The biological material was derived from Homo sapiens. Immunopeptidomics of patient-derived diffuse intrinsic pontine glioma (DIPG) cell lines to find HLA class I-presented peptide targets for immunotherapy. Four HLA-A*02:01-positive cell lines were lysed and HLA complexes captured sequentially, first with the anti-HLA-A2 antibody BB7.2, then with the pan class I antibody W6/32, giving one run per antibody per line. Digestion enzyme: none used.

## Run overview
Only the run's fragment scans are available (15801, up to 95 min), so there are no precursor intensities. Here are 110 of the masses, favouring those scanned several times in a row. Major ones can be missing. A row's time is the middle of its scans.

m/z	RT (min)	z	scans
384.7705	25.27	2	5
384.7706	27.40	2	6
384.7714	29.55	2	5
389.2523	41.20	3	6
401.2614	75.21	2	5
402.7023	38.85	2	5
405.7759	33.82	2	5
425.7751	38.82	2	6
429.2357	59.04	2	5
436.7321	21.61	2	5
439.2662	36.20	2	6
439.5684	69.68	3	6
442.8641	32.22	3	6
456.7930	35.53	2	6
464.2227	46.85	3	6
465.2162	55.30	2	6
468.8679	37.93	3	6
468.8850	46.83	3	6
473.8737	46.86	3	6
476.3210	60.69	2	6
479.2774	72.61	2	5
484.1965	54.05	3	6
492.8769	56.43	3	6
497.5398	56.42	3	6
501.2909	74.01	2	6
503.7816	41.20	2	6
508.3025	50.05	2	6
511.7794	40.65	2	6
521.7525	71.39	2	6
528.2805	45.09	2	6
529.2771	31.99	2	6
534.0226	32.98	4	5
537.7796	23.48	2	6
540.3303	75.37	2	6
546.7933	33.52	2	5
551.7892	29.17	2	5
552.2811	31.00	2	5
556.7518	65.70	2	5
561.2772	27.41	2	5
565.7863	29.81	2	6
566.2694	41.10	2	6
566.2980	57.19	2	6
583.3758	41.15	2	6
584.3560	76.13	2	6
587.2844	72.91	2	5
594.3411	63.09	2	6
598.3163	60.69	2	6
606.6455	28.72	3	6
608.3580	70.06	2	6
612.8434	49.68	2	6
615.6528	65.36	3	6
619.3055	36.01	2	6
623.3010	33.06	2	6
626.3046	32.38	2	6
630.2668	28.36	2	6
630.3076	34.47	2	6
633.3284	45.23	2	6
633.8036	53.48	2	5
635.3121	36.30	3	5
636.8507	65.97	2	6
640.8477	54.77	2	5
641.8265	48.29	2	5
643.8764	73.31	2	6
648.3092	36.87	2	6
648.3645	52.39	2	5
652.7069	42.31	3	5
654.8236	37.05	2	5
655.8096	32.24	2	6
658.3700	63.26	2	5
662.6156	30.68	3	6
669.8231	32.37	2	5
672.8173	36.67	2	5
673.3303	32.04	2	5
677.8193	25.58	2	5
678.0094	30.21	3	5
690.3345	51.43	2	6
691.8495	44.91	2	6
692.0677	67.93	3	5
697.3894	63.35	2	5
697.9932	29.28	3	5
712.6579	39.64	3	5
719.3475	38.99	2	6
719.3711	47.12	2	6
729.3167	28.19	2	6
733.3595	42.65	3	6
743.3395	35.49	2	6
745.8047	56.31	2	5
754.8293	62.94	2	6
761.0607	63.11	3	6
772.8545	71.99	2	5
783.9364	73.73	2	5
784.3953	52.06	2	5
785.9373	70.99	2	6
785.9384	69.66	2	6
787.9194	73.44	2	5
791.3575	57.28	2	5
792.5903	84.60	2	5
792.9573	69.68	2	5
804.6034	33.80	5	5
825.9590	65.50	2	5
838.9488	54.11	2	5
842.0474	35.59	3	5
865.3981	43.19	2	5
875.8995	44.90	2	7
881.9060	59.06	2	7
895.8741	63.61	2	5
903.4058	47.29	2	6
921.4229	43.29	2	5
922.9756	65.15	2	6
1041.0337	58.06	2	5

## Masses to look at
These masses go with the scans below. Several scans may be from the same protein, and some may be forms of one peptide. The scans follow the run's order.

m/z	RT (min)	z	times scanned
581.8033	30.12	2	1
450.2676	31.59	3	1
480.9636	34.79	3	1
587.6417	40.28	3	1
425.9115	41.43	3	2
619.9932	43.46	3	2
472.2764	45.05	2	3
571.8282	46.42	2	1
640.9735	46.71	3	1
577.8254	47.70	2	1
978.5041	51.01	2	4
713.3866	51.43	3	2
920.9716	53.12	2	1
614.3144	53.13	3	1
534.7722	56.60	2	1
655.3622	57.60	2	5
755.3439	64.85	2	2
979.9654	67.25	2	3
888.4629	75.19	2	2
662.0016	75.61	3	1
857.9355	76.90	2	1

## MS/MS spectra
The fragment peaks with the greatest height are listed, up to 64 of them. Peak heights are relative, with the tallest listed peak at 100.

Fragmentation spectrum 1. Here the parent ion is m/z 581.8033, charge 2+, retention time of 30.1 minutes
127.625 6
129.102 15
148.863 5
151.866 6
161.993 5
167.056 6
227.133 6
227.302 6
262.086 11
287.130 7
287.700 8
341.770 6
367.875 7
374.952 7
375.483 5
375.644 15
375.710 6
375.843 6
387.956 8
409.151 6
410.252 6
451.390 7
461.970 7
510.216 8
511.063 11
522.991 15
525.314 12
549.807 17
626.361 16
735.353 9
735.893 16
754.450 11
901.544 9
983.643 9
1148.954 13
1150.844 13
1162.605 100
Fragment matches: b2 = 262.086, b3 = 409.151, y4-H2O = 410.252, y5 = 525.314, precursor-CH4SO 2+ = 549.807, y6 = 626.361, b6 = 735.353, y7 = 754.450, precursor = 1162.605
Peptide: M(ox)NFKTPRGPV, secure
Protein: Small ribosomal subunit protein eS17 (RPS17, P08708)

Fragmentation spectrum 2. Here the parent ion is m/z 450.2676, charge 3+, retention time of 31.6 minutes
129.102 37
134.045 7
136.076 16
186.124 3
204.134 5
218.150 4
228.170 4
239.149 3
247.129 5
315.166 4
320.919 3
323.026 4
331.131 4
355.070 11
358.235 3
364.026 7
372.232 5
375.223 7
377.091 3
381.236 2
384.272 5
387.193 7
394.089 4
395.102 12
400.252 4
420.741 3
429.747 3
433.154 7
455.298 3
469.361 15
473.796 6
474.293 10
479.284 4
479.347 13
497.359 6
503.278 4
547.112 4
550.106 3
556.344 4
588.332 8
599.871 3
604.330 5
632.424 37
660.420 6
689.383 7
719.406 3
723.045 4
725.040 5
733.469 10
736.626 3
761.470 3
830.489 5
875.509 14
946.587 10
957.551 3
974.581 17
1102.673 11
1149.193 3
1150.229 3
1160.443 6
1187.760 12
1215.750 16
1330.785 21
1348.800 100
Fragment matches: y1 = 134.045, Y immonium = 136.076, b2-NH3 = 239.149, y2 = 247.129, internal-TNV = 315.166, b6-H2O 2+ = 372.232, y3 = 375.223, b6 2+ = 381.236, b3 = 384.272, b7-NH3 2+ = 429.747, internal-NVKI = 455.298, a4 = 469.361, y4 = 474.293, b8-NH3 2+ = 479.284, b4-H2O = 479.347, b4 = 497.359, y5 = 588.332, b10-NH3 2+ = 599.871, a5 = 632.424, b5 = 660.420, y6 = 689.383, a6 = 733.469, b6 = 761.470, b7 = 875.509, a8 = 946.587, b8-NH3 = 957.551, b8 = 974.581, b9 = 1102.673, a10 = 1187.760, b10 = 1215.750, precursor = 1348.800
Peptide: VRKIYTNVKID, secure
Protein: Transmembrane 9 superfamily member 3 (TM9SF3, Q9HD45)

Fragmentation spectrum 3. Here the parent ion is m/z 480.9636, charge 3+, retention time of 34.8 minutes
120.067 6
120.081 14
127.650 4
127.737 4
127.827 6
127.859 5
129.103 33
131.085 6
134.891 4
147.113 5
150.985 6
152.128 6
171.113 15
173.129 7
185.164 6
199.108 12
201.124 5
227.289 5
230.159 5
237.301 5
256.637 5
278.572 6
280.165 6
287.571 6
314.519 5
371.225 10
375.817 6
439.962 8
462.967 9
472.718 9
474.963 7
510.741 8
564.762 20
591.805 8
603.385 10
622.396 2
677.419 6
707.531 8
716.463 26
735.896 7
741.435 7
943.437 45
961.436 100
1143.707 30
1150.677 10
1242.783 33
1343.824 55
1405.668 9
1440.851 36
Fragment matches: y1-H2O = 129.103, y1 = 147.113, a2 = 171.113, b2 = 199.108, b3-H2O = 280.165, precursor-H2O 3+ = 474.963, y5 = 603.385, y6 = 716.463, y10 = 1143.707, y11 = 1242.783, y12 = 1343.824
Peptide: PTVGELKLSKIQK, secure
Protein: Inter-alpha-trypsin inhibitor heavy chain H2 (ITIH2, P19823)

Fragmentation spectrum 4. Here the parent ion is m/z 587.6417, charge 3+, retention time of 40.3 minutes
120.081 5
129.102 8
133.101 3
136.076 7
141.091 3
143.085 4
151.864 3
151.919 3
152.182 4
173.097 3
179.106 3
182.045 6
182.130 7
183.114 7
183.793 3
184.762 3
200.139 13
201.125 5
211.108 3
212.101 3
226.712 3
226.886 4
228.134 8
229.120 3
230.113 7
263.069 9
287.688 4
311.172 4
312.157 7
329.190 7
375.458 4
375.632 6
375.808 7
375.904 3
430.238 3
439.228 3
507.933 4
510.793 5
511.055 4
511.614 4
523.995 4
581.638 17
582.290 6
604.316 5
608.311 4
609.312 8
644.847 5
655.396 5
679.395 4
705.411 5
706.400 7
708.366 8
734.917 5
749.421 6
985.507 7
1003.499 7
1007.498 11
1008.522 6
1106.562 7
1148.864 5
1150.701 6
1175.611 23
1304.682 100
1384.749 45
Fragment matches: F immonium = 120.081, a2 = 200.139, b2-NH3 = 211.108, internal-TQ-H2O = 212.101, b2 = 228.134, internal-TQ = 230.113, b3-H2O = 311.172, b3-NH3 = 312.157, y3 = 329.190, y4 = 430.238, b4-H2O = 439.228, precursor-H2O 3+ = 581.638, y11 2+ = 604.316, y6 = 705.411, b13-NH3 2+ = 708.366, y9 = 1007.498, y10 = 1106.562, y12 = 1304.682
Peptide: QVTQPTVGMNFKTPRG, secure
Protein: Small ribosomal subunit protein eS17 (RPS17, P08708)

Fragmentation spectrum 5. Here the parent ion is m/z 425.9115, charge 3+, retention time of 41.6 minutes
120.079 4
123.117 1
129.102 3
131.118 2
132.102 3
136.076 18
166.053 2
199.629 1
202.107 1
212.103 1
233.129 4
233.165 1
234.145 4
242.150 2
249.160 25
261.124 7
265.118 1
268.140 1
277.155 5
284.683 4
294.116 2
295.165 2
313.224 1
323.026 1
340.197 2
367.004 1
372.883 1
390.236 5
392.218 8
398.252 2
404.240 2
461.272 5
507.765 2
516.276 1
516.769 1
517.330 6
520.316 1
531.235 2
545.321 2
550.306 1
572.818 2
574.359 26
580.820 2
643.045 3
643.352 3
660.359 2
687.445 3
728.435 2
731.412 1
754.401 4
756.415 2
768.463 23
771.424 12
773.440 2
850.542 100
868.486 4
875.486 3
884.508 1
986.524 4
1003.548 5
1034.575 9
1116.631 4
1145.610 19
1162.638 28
Fragment matches: F immonium = 120.079, y1 = 132.102, Y immonium = 136.076, b3 2+ = 199.629, b2 = 242.150, y2-H2O = 277.155, y2 = 295.165, internal-PNK = 340.197, y3 = 392.218, b3 = 398.252, y4 = 520.316, b4 = 545.321, b9 2+ = 572.818, y6 = 731.412, b6 = 756.415, b7 = 884.508, y8 = 1034.575, y9-NH3 = 1145.610, y9 = 1162.638
Peptide: LQRFPNKPYL, secure
Protein: Small ribosomal subunit protein mS37 (CHCHD1, Q96BP2)

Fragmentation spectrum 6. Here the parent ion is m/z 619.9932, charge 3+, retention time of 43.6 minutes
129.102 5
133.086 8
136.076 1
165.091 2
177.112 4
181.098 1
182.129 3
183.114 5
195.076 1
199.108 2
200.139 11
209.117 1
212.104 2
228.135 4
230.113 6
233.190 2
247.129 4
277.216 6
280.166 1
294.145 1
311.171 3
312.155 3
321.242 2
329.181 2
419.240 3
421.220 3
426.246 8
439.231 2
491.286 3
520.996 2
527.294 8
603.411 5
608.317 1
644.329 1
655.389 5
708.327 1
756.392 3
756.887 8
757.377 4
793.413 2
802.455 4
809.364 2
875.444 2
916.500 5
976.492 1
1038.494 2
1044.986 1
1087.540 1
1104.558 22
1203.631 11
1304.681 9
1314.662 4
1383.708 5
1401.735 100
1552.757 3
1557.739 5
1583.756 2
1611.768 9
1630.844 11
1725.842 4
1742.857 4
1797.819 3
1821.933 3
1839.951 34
Against scan 4, the neutral mass is about 97.05 Da heavier. The peaks in common include scan 4's b2. Moved by the same mass: scan 4's y3 to 426.246 (y4 here), y4 to 527.294 (y5 here), y6 to 802.455 (y7 here), y9 to 1104.558 (y10 here), y10 to 1203.631 (y11 here).
Fragment matches: internal-PT-H2O = 181.098, internal-PT = 199.108, a2 = 200.139, internal-TQ-H2O = 212.104, b2 = 228.135, internal-TQ = 230.113, b3-H2O = 311.171, b3-NH3 = 312.155, b3 = 329.181, y4 = 426.246, b4-H2O = 439.231, y5 = 527.294, y12-NH3 2+ = 644.329, y6 = 655.389, b14-H2O 2+ = 756.392, b14-NH3 2+ = 756.887, b8-H2O = 793.413, y7 = 802.455, y8 = 916.500, b10-H2O = 1038.494, y10-NH3 = 1087.540, y10 = 1104.558, y11 = 1203.631, y12 = 1304.681, b12-NH3 = 1314.662, y13-H2O = 1383.708, y13 = 1401.735, y15 = 1630.844
Peptide: QVTQPTVGMNFKTPRGP, secure
Protein: Small ribosomal subunit protein eS17 (RPS17, P08708)

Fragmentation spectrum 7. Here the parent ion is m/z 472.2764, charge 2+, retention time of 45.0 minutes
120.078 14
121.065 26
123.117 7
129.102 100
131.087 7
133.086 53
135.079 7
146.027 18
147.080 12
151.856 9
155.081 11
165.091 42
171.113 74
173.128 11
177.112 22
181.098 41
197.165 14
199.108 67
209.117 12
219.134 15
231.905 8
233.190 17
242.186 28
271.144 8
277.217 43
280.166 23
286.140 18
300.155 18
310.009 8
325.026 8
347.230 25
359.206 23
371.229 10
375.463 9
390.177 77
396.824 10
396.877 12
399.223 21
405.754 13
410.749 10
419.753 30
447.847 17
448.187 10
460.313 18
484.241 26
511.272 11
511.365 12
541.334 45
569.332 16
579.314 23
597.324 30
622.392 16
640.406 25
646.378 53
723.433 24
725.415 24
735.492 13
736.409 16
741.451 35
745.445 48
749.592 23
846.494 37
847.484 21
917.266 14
Compared with scan 3, the neutral mass is about 497.33 Da lighter. Recurring here: that scan's b2. Shifted by that mass: that scan's y6 to 219.134 (y2 here), y10 to 646.378 (y6 here), y11 to 745.445 (y7 here), y12 to 846.494 (y8 here).
Fragment matches: a2 = 171.113, b2-H2O = 181.098, b2 = 199.108, y2 = 219.134, b3-H2O = 280.166, internal-VGE = 286.140, internal-GEL = 300.155, y3 = 347.230, internal-ELK = 371.229, internal-VGEL = 399.223, b8-H2O 2+ = 410.749, b8 2+ = 419.753, y4 = 460.313, b5 = 484.241, a6 = 569.332, b6-H2O = 579.314, b6 = 597.324, y6 = 646.378, b7 = 725.415, y7 = 745.445, y8 = 846.494
Peptide: PTVGELKLS, secure
Protein: Inter-alpha-trypsin inhibitor heavy chain H2 (ITIH2, P19823)

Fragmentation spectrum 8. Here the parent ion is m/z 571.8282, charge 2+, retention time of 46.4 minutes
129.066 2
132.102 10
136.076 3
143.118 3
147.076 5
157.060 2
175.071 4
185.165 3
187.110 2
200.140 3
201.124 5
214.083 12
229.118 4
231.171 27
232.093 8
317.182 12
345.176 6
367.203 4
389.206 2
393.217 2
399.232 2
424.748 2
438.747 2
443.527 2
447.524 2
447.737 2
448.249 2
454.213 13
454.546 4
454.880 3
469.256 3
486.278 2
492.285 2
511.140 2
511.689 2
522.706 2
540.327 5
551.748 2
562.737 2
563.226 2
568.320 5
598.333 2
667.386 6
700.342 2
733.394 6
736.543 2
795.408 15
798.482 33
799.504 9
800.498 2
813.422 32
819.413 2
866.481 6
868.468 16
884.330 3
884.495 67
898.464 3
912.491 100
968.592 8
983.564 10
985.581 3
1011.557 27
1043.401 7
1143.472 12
Fragment matches: y1 = 132.102, a2 = 147.076, b2-H2O = 157.060, b2 = 175.071, internal-TV = 201.124, b3-H2O = 214.083, y2 = 231.171, b3 = 232.093, a4 = 317.182, b4 = 345.176, internal-PRNTV = 568.320, b6 = 598.333, internal-PRNTVV = 667.386, b8-H2O = 795.408, y7 = 798.482, b8 = 813.422, a9 = 884.495, b9 = 912.491, y9 = 968.592, a10 = 983.564, b10 = 1011.557
Peptide: SSGLPRNTVVL, secure
Protein: Stomatin-like protein 2, mitochondrial (STOML2, Q9UJZ1)

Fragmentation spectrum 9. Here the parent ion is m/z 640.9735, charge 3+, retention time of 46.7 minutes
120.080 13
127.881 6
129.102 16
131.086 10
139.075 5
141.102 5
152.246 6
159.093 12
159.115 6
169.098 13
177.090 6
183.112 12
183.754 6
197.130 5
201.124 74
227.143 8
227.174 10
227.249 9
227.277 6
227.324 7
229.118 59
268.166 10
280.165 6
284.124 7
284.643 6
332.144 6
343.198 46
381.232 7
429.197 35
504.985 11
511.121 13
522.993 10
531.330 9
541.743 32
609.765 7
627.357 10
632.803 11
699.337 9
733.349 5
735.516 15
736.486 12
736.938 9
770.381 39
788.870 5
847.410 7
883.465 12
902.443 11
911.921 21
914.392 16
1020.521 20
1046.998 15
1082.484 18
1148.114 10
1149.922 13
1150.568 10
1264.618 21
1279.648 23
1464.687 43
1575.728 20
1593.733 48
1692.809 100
Fragment matches: W immonium = 159.093, a2 = 201.124, b2 = 229.118, y3 = 332.144, y4 = 429.197, y6 = 699.337, y7 = 770.381, y8 = 883.465, y9 = 1020.521, y12 = 1464.687, y13-H2O = 1575.728, y13 = 1593.733, y14 = 1692.809
Peptide: VEVEWEEHLARNPPTD, secure
Protein: Interferon-stimulated 20 kDa exonuclease-like 2 (ISG20L2, Q9H9L3)

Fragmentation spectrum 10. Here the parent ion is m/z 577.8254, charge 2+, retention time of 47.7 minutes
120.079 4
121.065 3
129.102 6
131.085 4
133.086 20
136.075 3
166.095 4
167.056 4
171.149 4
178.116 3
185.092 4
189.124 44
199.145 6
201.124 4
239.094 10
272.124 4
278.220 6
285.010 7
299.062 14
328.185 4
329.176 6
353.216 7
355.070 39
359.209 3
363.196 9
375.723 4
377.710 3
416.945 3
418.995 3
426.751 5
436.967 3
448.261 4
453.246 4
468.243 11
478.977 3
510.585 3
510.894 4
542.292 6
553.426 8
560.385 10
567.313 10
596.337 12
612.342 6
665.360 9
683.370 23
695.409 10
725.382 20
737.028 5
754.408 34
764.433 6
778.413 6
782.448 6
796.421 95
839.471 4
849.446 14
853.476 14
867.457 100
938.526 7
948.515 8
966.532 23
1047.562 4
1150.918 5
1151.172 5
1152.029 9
Fragment matches: internal-VV-CO = 171.149, b2 = 185.092, y2 = 189.124, internal-VV = 199.145, b3 = 272.124, b7 2+ = 363.196, internal-PVEAA = 468.243, internal-PVEAAV = 567.313, b6 = 596.337, b7 = 725.382, b8-H2O = 778.413, b8 = 796.421, b9-H2O = 849.446, b9 = 867.457, a10 = 938.526, b10-H2O = 948.515, b10 = 966.532
Peptide: (ac)-AASKPVEAAVVA, secure
Protein: Mitochondrial import receptor subunit TOM70 (TOMM70, O94826)

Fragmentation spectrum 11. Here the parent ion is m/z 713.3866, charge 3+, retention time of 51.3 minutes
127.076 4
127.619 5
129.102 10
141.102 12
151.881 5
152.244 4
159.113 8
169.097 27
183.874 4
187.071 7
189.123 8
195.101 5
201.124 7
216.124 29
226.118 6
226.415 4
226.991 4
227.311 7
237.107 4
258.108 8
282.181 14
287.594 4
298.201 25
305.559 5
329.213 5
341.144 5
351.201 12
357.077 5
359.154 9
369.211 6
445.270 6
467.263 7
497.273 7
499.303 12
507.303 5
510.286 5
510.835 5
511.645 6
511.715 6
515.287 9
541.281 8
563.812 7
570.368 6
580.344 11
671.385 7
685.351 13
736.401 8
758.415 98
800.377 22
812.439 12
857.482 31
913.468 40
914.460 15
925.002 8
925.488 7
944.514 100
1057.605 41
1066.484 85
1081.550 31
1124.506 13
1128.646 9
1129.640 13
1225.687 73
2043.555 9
Fragment matches: internal-PA-CO = 141.102, internal-PA = 169.097, y2 = 189.123, a2 = 201.124, internal-PQ = 226.118, internal-IPA = 282.181, a3 = 329.213, internal-PALS = 369.211, y5-H2O = 497.273, y5 = 515.287, b10 2+ = 541.281, y6 = 671.385, y7 = 758.415, b7 = 800.377, b15 2+ = 812.439, y8 = 857.482, b8 = 913.468, b17 2+ = 925.002, y9 = 944.514, y10 = 1057.605, b10 = 1081.550, y11 = 1128.646, y12 = 1225.687
Peptide: VEKAQDEIPALSVSRPQTGL, secure
Protein: 26S proteasome regulatory subunit 6B (PSMC4, P43686)

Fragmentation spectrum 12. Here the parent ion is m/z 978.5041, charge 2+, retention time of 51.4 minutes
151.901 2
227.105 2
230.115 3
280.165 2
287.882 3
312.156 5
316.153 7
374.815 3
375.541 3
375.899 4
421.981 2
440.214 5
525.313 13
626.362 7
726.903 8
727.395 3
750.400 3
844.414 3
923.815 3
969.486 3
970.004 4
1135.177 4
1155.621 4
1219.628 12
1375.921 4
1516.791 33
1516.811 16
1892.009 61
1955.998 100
Fragment matches: b3 = 312.156, b4 = 440.214, y5 = 525.313, y6 = 626.362, y11-CH4SO = 1155.621, y11 = 1219.628, y14 = 1516.791, precursor = 1955.998
Peptide: (pyro)-QVTQPTVGM(ox)NFKTPRGPV, probable
Protein: Small ribosomal subunit protein eS17 (RPS17, P08708)

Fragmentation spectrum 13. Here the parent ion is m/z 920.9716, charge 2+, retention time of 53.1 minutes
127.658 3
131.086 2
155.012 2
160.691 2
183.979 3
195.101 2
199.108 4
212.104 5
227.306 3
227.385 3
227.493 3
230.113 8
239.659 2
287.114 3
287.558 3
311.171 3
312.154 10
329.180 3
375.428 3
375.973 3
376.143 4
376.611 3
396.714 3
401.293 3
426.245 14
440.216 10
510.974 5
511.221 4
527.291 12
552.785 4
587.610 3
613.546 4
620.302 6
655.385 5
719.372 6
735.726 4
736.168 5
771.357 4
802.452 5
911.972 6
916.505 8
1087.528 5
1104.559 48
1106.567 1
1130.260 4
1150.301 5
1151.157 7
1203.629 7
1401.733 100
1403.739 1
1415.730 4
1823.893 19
Compared with scan 6, the neutral mass is about 17.03 Da lighter. The peaks in common include that scan's y4, y5, y6, y7, y8, y10, y11 and y13. Moved by the same mass: scan 6's b3 to 312.154.
Fragment matches: internal-PT = 199.108, internal-TQ-H2O = 212.104, internal-TQ = 230.113, internal-VTQ-H2O = 311.171, b3 = 312.154, internal-VTQ = 329.180, y4 = 426.245, b4 = 440.216, y5 = 527.291, y10 2+ = 552.785, b6-H2O = 620.302, y6 = 655.385, b7-H2O = 719.372, y7 = 802.452, precursor-H2O 2+ = 911.972, y8 = 916.505, y10-NH3 = 1087.528, y10 = 1104.559, y11 = 1203.629, y13 = 1401.733
Peptide: (pyro)-QVTQPTVGMNFKTPRGP, secure
Protein: Small ribosomal subunit protein eS17 (RPS17, P08708)

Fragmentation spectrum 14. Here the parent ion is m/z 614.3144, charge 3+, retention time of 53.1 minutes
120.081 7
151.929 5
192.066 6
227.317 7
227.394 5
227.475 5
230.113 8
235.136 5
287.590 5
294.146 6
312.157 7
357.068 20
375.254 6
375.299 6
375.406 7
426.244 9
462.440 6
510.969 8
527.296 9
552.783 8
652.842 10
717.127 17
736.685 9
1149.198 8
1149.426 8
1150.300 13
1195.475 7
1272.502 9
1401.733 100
The same neutral mass as scan 13, at another charge and at about the same time. The peaks in common include scan 13's b3, y4, y5, y10 2+ and y13.
Fragment matches: F immonium = 120.081, internal-TQ = 230.113, b3-H2O = 294.146, b3 = 312.157, y4 = 426.244, y5 = 527.296, y10 2+ = 552.783, y12 2+ = 652.842, y13 = 1401.733
Peptide: (pyro)-QVTQPTVGMNFKTPRGP, probable
Protein: Small ribosomal subunit protein eS17 (RPS17, P08708)

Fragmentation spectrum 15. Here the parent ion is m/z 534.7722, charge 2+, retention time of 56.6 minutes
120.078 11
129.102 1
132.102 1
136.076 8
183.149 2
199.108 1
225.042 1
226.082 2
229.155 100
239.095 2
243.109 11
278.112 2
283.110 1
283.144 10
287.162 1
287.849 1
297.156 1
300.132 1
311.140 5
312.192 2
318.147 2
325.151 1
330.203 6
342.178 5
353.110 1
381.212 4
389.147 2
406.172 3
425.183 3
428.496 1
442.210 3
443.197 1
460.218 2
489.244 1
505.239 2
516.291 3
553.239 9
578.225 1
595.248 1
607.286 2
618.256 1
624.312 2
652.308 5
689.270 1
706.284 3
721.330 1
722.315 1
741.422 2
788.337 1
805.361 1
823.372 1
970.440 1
Fragment matches: F immonium = 120.078, y1 = 132.102, Y immonium = 136.076, internal-TP = 199.108, y2 = 229.155, internal-NQ = 243.109, internal-YN = 278.112, a2 = 283.144, b2 = 311.140, y3-H2O = 312.192, y3 = 330.203, internal-NQV = 342.178, internal-YNQ = 406.172, b3 = 425.183, internal-YNQV = 505.239, b4 = 553.239, a5 = 624.312, b5 = 652.308, b6-H2O = 721.330, b6-NH3 = 722.315
Peptide: FYNQVSTPL, secure
Protein: Inter-alpha-trypsin inhibitor heavy chain H2 (ITIH2, P19823)

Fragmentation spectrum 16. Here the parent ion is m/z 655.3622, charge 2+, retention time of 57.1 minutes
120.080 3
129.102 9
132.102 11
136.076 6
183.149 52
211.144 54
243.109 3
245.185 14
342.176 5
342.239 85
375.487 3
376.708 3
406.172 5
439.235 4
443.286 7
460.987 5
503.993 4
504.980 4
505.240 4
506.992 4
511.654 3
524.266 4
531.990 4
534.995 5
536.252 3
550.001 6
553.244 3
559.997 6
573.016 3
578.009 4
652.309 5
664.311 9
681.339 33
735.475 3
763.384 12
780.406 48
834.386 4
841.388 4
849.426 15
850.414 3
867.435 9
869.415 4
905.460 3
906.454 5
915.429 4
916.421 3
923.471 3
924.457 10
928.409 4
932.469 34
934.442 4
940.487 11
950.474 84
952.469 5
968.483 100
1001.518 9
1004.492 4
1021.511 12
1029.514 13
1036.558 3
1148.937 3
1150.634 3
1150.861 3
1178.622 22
Fragment matches: F immonium = 120.080, y1 = 132.102, Y immonium = 136.076, internal-PL-CO = 183.149, internal-PL = 211.144, internal-NQ = 243.109, y2 = 245.185, internal-NQV = 342.176, y3 = 342.239, internal-YNQ = 406.172, b3 = 439.235, y4 = 443.286, internal-YNQV = 505.240, b9-H2O 2+ = 524.266, b4-NH3 = 536.252, internal-FYNQ = 553.244, b5-NH3 = 664.311, b5 = 681.339, b6-NH3 = 763.384, b6 = 780.406, b7-H2O = 849.426, b7-NH3 = 850.414, b7 = 867.435, a8 = 940.487, b8-H2O = 950.474, b8 = 968.483, a10 = 1150.634, b10 = 1178.622
Peptide: KFYNQVSTPLL, secure
Protein: Inter-alpha-trypsin inhibitor heavy chain H2 (ITIH2, P19823)

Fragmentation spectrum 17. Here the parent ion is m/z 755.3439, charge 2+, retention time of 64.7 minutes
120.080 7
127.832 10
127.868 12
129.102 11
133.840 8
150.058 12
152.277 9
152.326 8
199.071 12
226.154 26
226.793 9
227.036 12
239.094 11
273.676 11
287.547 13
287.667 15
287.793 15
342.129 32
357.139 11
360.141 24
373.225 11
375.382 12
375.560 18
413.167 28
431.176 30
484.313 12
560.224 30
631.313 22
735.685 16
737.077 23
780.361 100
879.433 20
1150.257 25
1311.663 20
Fragment matches: F immonium = 120.080, y1 = 150.058, internal-PK = 226.154, b3-H2O = 342.129, b3 = 360.141, internal-PKF = 373.225, b4-H2O = 413.167, b4 = 431.176, b5 = 560.224, internal-PKFEE = 631.313, y6 = 780.361, y7 = 879.433
Peptide: (ac)-TDTAEAVPKFEEM, secure
Protein: RNA guanine-N7 methyltransferase activating subunit (RAMAC, Q9BTL3)

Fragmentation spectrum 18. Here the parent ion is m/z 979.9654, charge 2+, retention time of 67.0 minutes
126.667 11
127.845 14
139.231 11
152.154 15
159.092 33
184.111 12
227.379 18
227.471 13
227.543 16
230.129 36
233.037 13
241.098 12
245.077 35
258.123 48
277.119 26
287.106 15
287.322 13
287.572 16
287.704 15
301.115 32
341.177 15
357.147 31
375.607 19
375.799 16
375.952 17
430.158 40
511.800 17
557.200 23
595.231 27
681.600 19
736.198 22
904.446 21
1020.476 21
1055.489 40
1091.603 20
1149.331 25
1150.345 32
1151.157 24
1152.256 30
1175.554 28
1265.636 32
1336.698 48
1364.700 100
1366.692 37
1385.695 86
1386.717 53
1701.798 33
Fragment matches: W immonium = 159.092, a2 = 230.129, internal-DE = 245.077, b2 = 258.123, y2-H2O = 277.119, internal-GQD = 301.115, internal-GQDE = 430.158, b5-NH3 = 557.200, y5 = 595.231, y8 = 904.446, b9 = 1055.489, y10 = 1175.554, b11 = 1265.636, a12 = 1336.698, b12 = 1364.700, y12 = 1385.695, y15 = 1701.798
Peptide: WASDNPLDRPLVGQDEF, probable
Protein: Ribosome biogenesis protein NOP53 (NOP53, Q9NZM5)

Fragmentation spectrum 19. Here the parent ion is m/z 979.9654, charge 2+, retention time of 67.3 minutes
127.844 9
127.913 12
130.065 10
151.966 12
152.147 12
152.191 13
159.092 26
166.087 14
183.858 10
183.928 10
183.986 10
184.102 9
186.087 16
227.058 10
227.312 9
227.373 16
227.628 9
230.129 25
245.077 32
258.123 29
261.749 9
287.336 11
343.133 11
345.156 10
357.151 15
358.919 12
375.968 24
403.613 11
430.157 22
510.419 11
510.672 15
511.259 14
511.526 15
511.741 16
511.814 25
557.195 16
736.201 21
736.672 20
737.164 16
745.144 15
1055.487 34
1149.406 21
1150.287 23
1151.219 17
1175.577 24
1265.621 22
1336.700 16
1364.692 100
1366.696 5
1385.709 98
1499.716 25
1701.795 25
The same precursor as scan 18 and at about the same time. The peaks in common include that scan's b2, b9, b11, b12, y10, y12 and y15.
Fragment matches: W immonium = 159.092, y1 = 166.087, internal-GQ = 186.087, a2 = 230.129, internal-DE = 245.077, b2 = 258.123, b3 = 345.156, internal-GQDE = 430.157, b5-NH3 = 557.195, b9 = 1055.487, y10 = 1175.577, b11 = 1265.621, a12 = 1336.700, b12 = 1364.692, y12 = 1385.709, y15 = 1701.795
Peptide: WASDNPLDRPLVGQDEF, secure
Protein: Ribosome biogenesis protein NOP53 (NOP53, Q9NZM5)

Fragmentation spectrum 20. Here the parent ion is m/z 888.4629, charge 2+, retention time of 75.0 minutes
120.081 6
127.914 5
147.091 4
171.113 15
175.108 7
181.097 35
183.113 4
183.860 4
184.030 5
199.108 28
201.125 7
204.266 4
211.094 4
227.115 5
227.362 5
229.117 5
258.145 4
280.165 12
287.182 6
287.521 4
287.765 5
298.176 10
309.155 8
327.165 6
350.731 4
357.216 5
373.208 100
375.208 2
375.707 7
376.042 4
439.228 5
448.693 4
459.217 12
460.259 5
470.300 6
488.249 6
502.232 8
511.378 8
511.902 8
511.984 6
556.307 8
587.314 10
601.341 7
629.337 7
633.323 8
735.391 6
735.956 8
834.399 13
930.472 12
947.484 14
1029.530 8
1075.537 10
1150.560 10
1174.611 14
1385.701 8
Fragment matches: F immonium = 120.081, internal-PT-CO = 171.113, y2 = 175.108, internal-PT-H2O = 181.097, internal-PT = 199.108, a2 = 201.125, b2 = 229.117, y3-H2O = 258.145, internal-PTV-H2O = 280.165, internal-PTV = 298.176, internal-TQP-H2O = 309.155, internal-TQP = 327.165, y4 = 373.208, b5-H2O = 502.232, b6 = 633.323, b8 = 834.399, b9 = 947.484, b10 = 1075.537, b11 = 1174.611, b13-H2O = 1385.701
Peptide: LDFGSLSNLQVTQPTVG, secure
Protein: Small ribosomal subunit protein eS17 (RPS17, P08708)

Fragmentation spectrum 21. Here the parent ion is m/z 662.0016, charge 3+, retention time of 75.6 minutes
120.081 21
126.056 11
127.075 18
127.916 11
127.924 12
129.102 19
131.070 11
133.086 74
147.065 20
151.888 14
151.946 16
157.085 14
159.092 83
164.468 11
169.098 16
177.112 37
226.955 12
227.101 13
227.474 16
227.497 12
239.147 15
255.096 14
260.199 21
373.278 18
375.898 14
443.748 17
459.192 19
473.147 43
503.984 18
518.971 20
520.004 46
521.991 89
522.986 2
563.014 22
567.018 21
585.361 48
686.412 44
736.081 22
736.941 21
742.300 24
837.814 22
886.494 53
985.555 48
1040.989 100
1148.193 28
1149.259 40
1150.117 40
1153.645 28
Fragment matches: W immonium = 159.092, b2-H2O = 255.096, y2 = 260.199, y3 = 373.278, y8 2+ = 443.748, b3 = 459.192, y5 = 585.361, y6 = 686.412, b6-H2O = 742.300, y8 = 886.494, y9 = 985.555, y11 = 1153.645
Peptide: (ac)-TEWETAAPAVAETPDIKL, probable
Protein: Small ribosomal subunit protein uS7 (RPS5, P46782)

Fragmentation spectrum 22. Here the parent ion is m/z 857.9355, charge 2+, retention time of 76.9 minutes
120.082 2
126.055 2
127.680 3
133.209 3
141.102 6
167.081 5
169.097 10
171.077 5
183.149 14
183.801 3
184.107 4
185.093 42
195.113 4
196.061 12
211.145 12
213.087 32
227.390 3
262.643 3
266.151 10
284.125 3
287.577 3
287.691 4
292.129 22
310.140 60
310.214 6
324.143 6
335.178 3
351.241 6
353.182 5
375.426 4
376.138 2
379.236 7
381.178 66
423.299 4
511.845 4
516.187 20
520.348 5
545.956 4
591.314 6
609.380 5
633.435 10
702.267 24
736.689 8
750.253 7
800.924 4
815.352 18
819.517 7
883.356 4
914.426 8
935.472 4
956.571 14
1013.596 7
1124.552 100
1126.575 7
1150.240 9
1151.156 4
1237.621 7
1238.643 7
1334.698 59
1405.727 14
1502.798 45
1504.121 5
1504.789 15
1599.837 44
Fragment matches: internal-PA-CO = 141.102, internal-PA = 169.097, internal-PL-CO = 183.149, a2 = 185.093, internal-PP = 195.113, internal-PL = 211.145, b2 = 213.087, internal-PPA = 266.151, b3-H2O = 292.129, b3 = 310.140, internal-PLV = 310.214, internal-WH = 324.143, a4 = 353.182, internal-PAPL = 379.236, b4 = 381.178, internal-LPLV = 423.299, y5 = 516.187, internal-PLPLV = 520.348, b6 = 591.314, internal-PLVIW = 609.380, internal-PLPLVI = 633.435, y6 = 702.267, y7 = 815.352, y8 = 914.426, b10 = 1013.596, y10 = 1124.552, y12 = 1334.698, y13 = 1405.727, y15 = 1599.837
Peptide: DPPAPLPLVIWHGMGD, secure
Protein: Palmitoyl-protein thioesterase 1 (PPT1, P50897)

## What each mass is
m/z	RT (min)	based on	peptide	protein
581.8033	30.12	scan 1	M(ox)NFKTPRGPV	RPS17
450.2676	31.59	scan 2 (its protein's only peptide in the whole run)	VRKIYTNVKID	TM9SF3 (rests on one peptide)
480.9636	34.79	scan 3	PTVGELKLSKIQK	ITIH2
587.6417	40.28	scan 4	QVTQPTVGMNFKTPRG	RPS17
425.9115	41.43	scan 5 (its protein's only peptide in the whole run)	LQRFPNKPYL	CHCHD1 (rests on one peptide)
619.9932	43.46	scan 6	QVTQPTVGMNFKTPRGP	RPS17
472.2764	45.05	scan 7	PTVGELKLS	ITIH2
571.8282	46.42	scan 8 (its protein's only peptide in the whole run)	SSGLPRNTVVL	STOML2 (rests on one peptide)
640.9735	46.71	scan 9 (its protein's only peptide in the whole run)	VEVEWEEHLARNPPTD	ISG20L2 (rests on one peptide)
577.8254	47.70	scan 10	(ac)-AASKPVEAAVVA	TOMM70
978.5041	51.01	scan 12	(pyro)-QVTQPTVGM(ox)NFKTPRGPV	RPS17
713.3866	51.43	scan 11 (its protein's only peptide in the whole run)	VEKAQDEIPALSVSRPQTGL	PSMC4 (rests on one peptide)
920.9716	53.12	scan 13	(pyro)-QVTQPTVGMNFKTPRGP	RPS17
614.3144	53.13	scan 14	(pyro)-QVTQPTVGMNFKTPRGP	RPS17
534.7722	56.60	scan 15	FYNQVSTPL	ITIH2
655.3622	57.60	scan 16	KFYNQVSTPLL	ITIH2
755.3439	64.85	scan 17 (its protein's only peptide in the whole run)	(ac)-TDTAEAVPKFEEM	RAMAC (rests on one peptide)
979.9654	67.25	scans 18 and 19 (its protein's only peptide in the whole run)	WASDNPLDRPLVGQDEF	NOP53 (rests on one peptide)
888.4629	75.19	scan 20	LDFGSLSNLQVTQPTVG	RPS17
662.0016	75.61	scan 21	(ac)-TEWETAAPAVAETPDIKL	RPS5
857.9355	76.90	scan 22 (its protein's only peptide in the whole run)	DPPAPLPLVIWHGMGD	PPT1 (rests on one peptide)

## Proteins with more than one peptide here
- Scans 1, 4, 6, 12, 13, 14 and 20: 5 peptides of Small ribosomal subunit protein eS17 (RPS17, P08708). These scans cover residues 109-135 of its 135 residues.
- Scans 3, 7, 15 and 16: 4 peptides of Inter-alpha-trypsin inhibitor heavy chain H2 (ITIH2, P19823). These scans cover residues 424-436 and 488-498 of its 946 residues.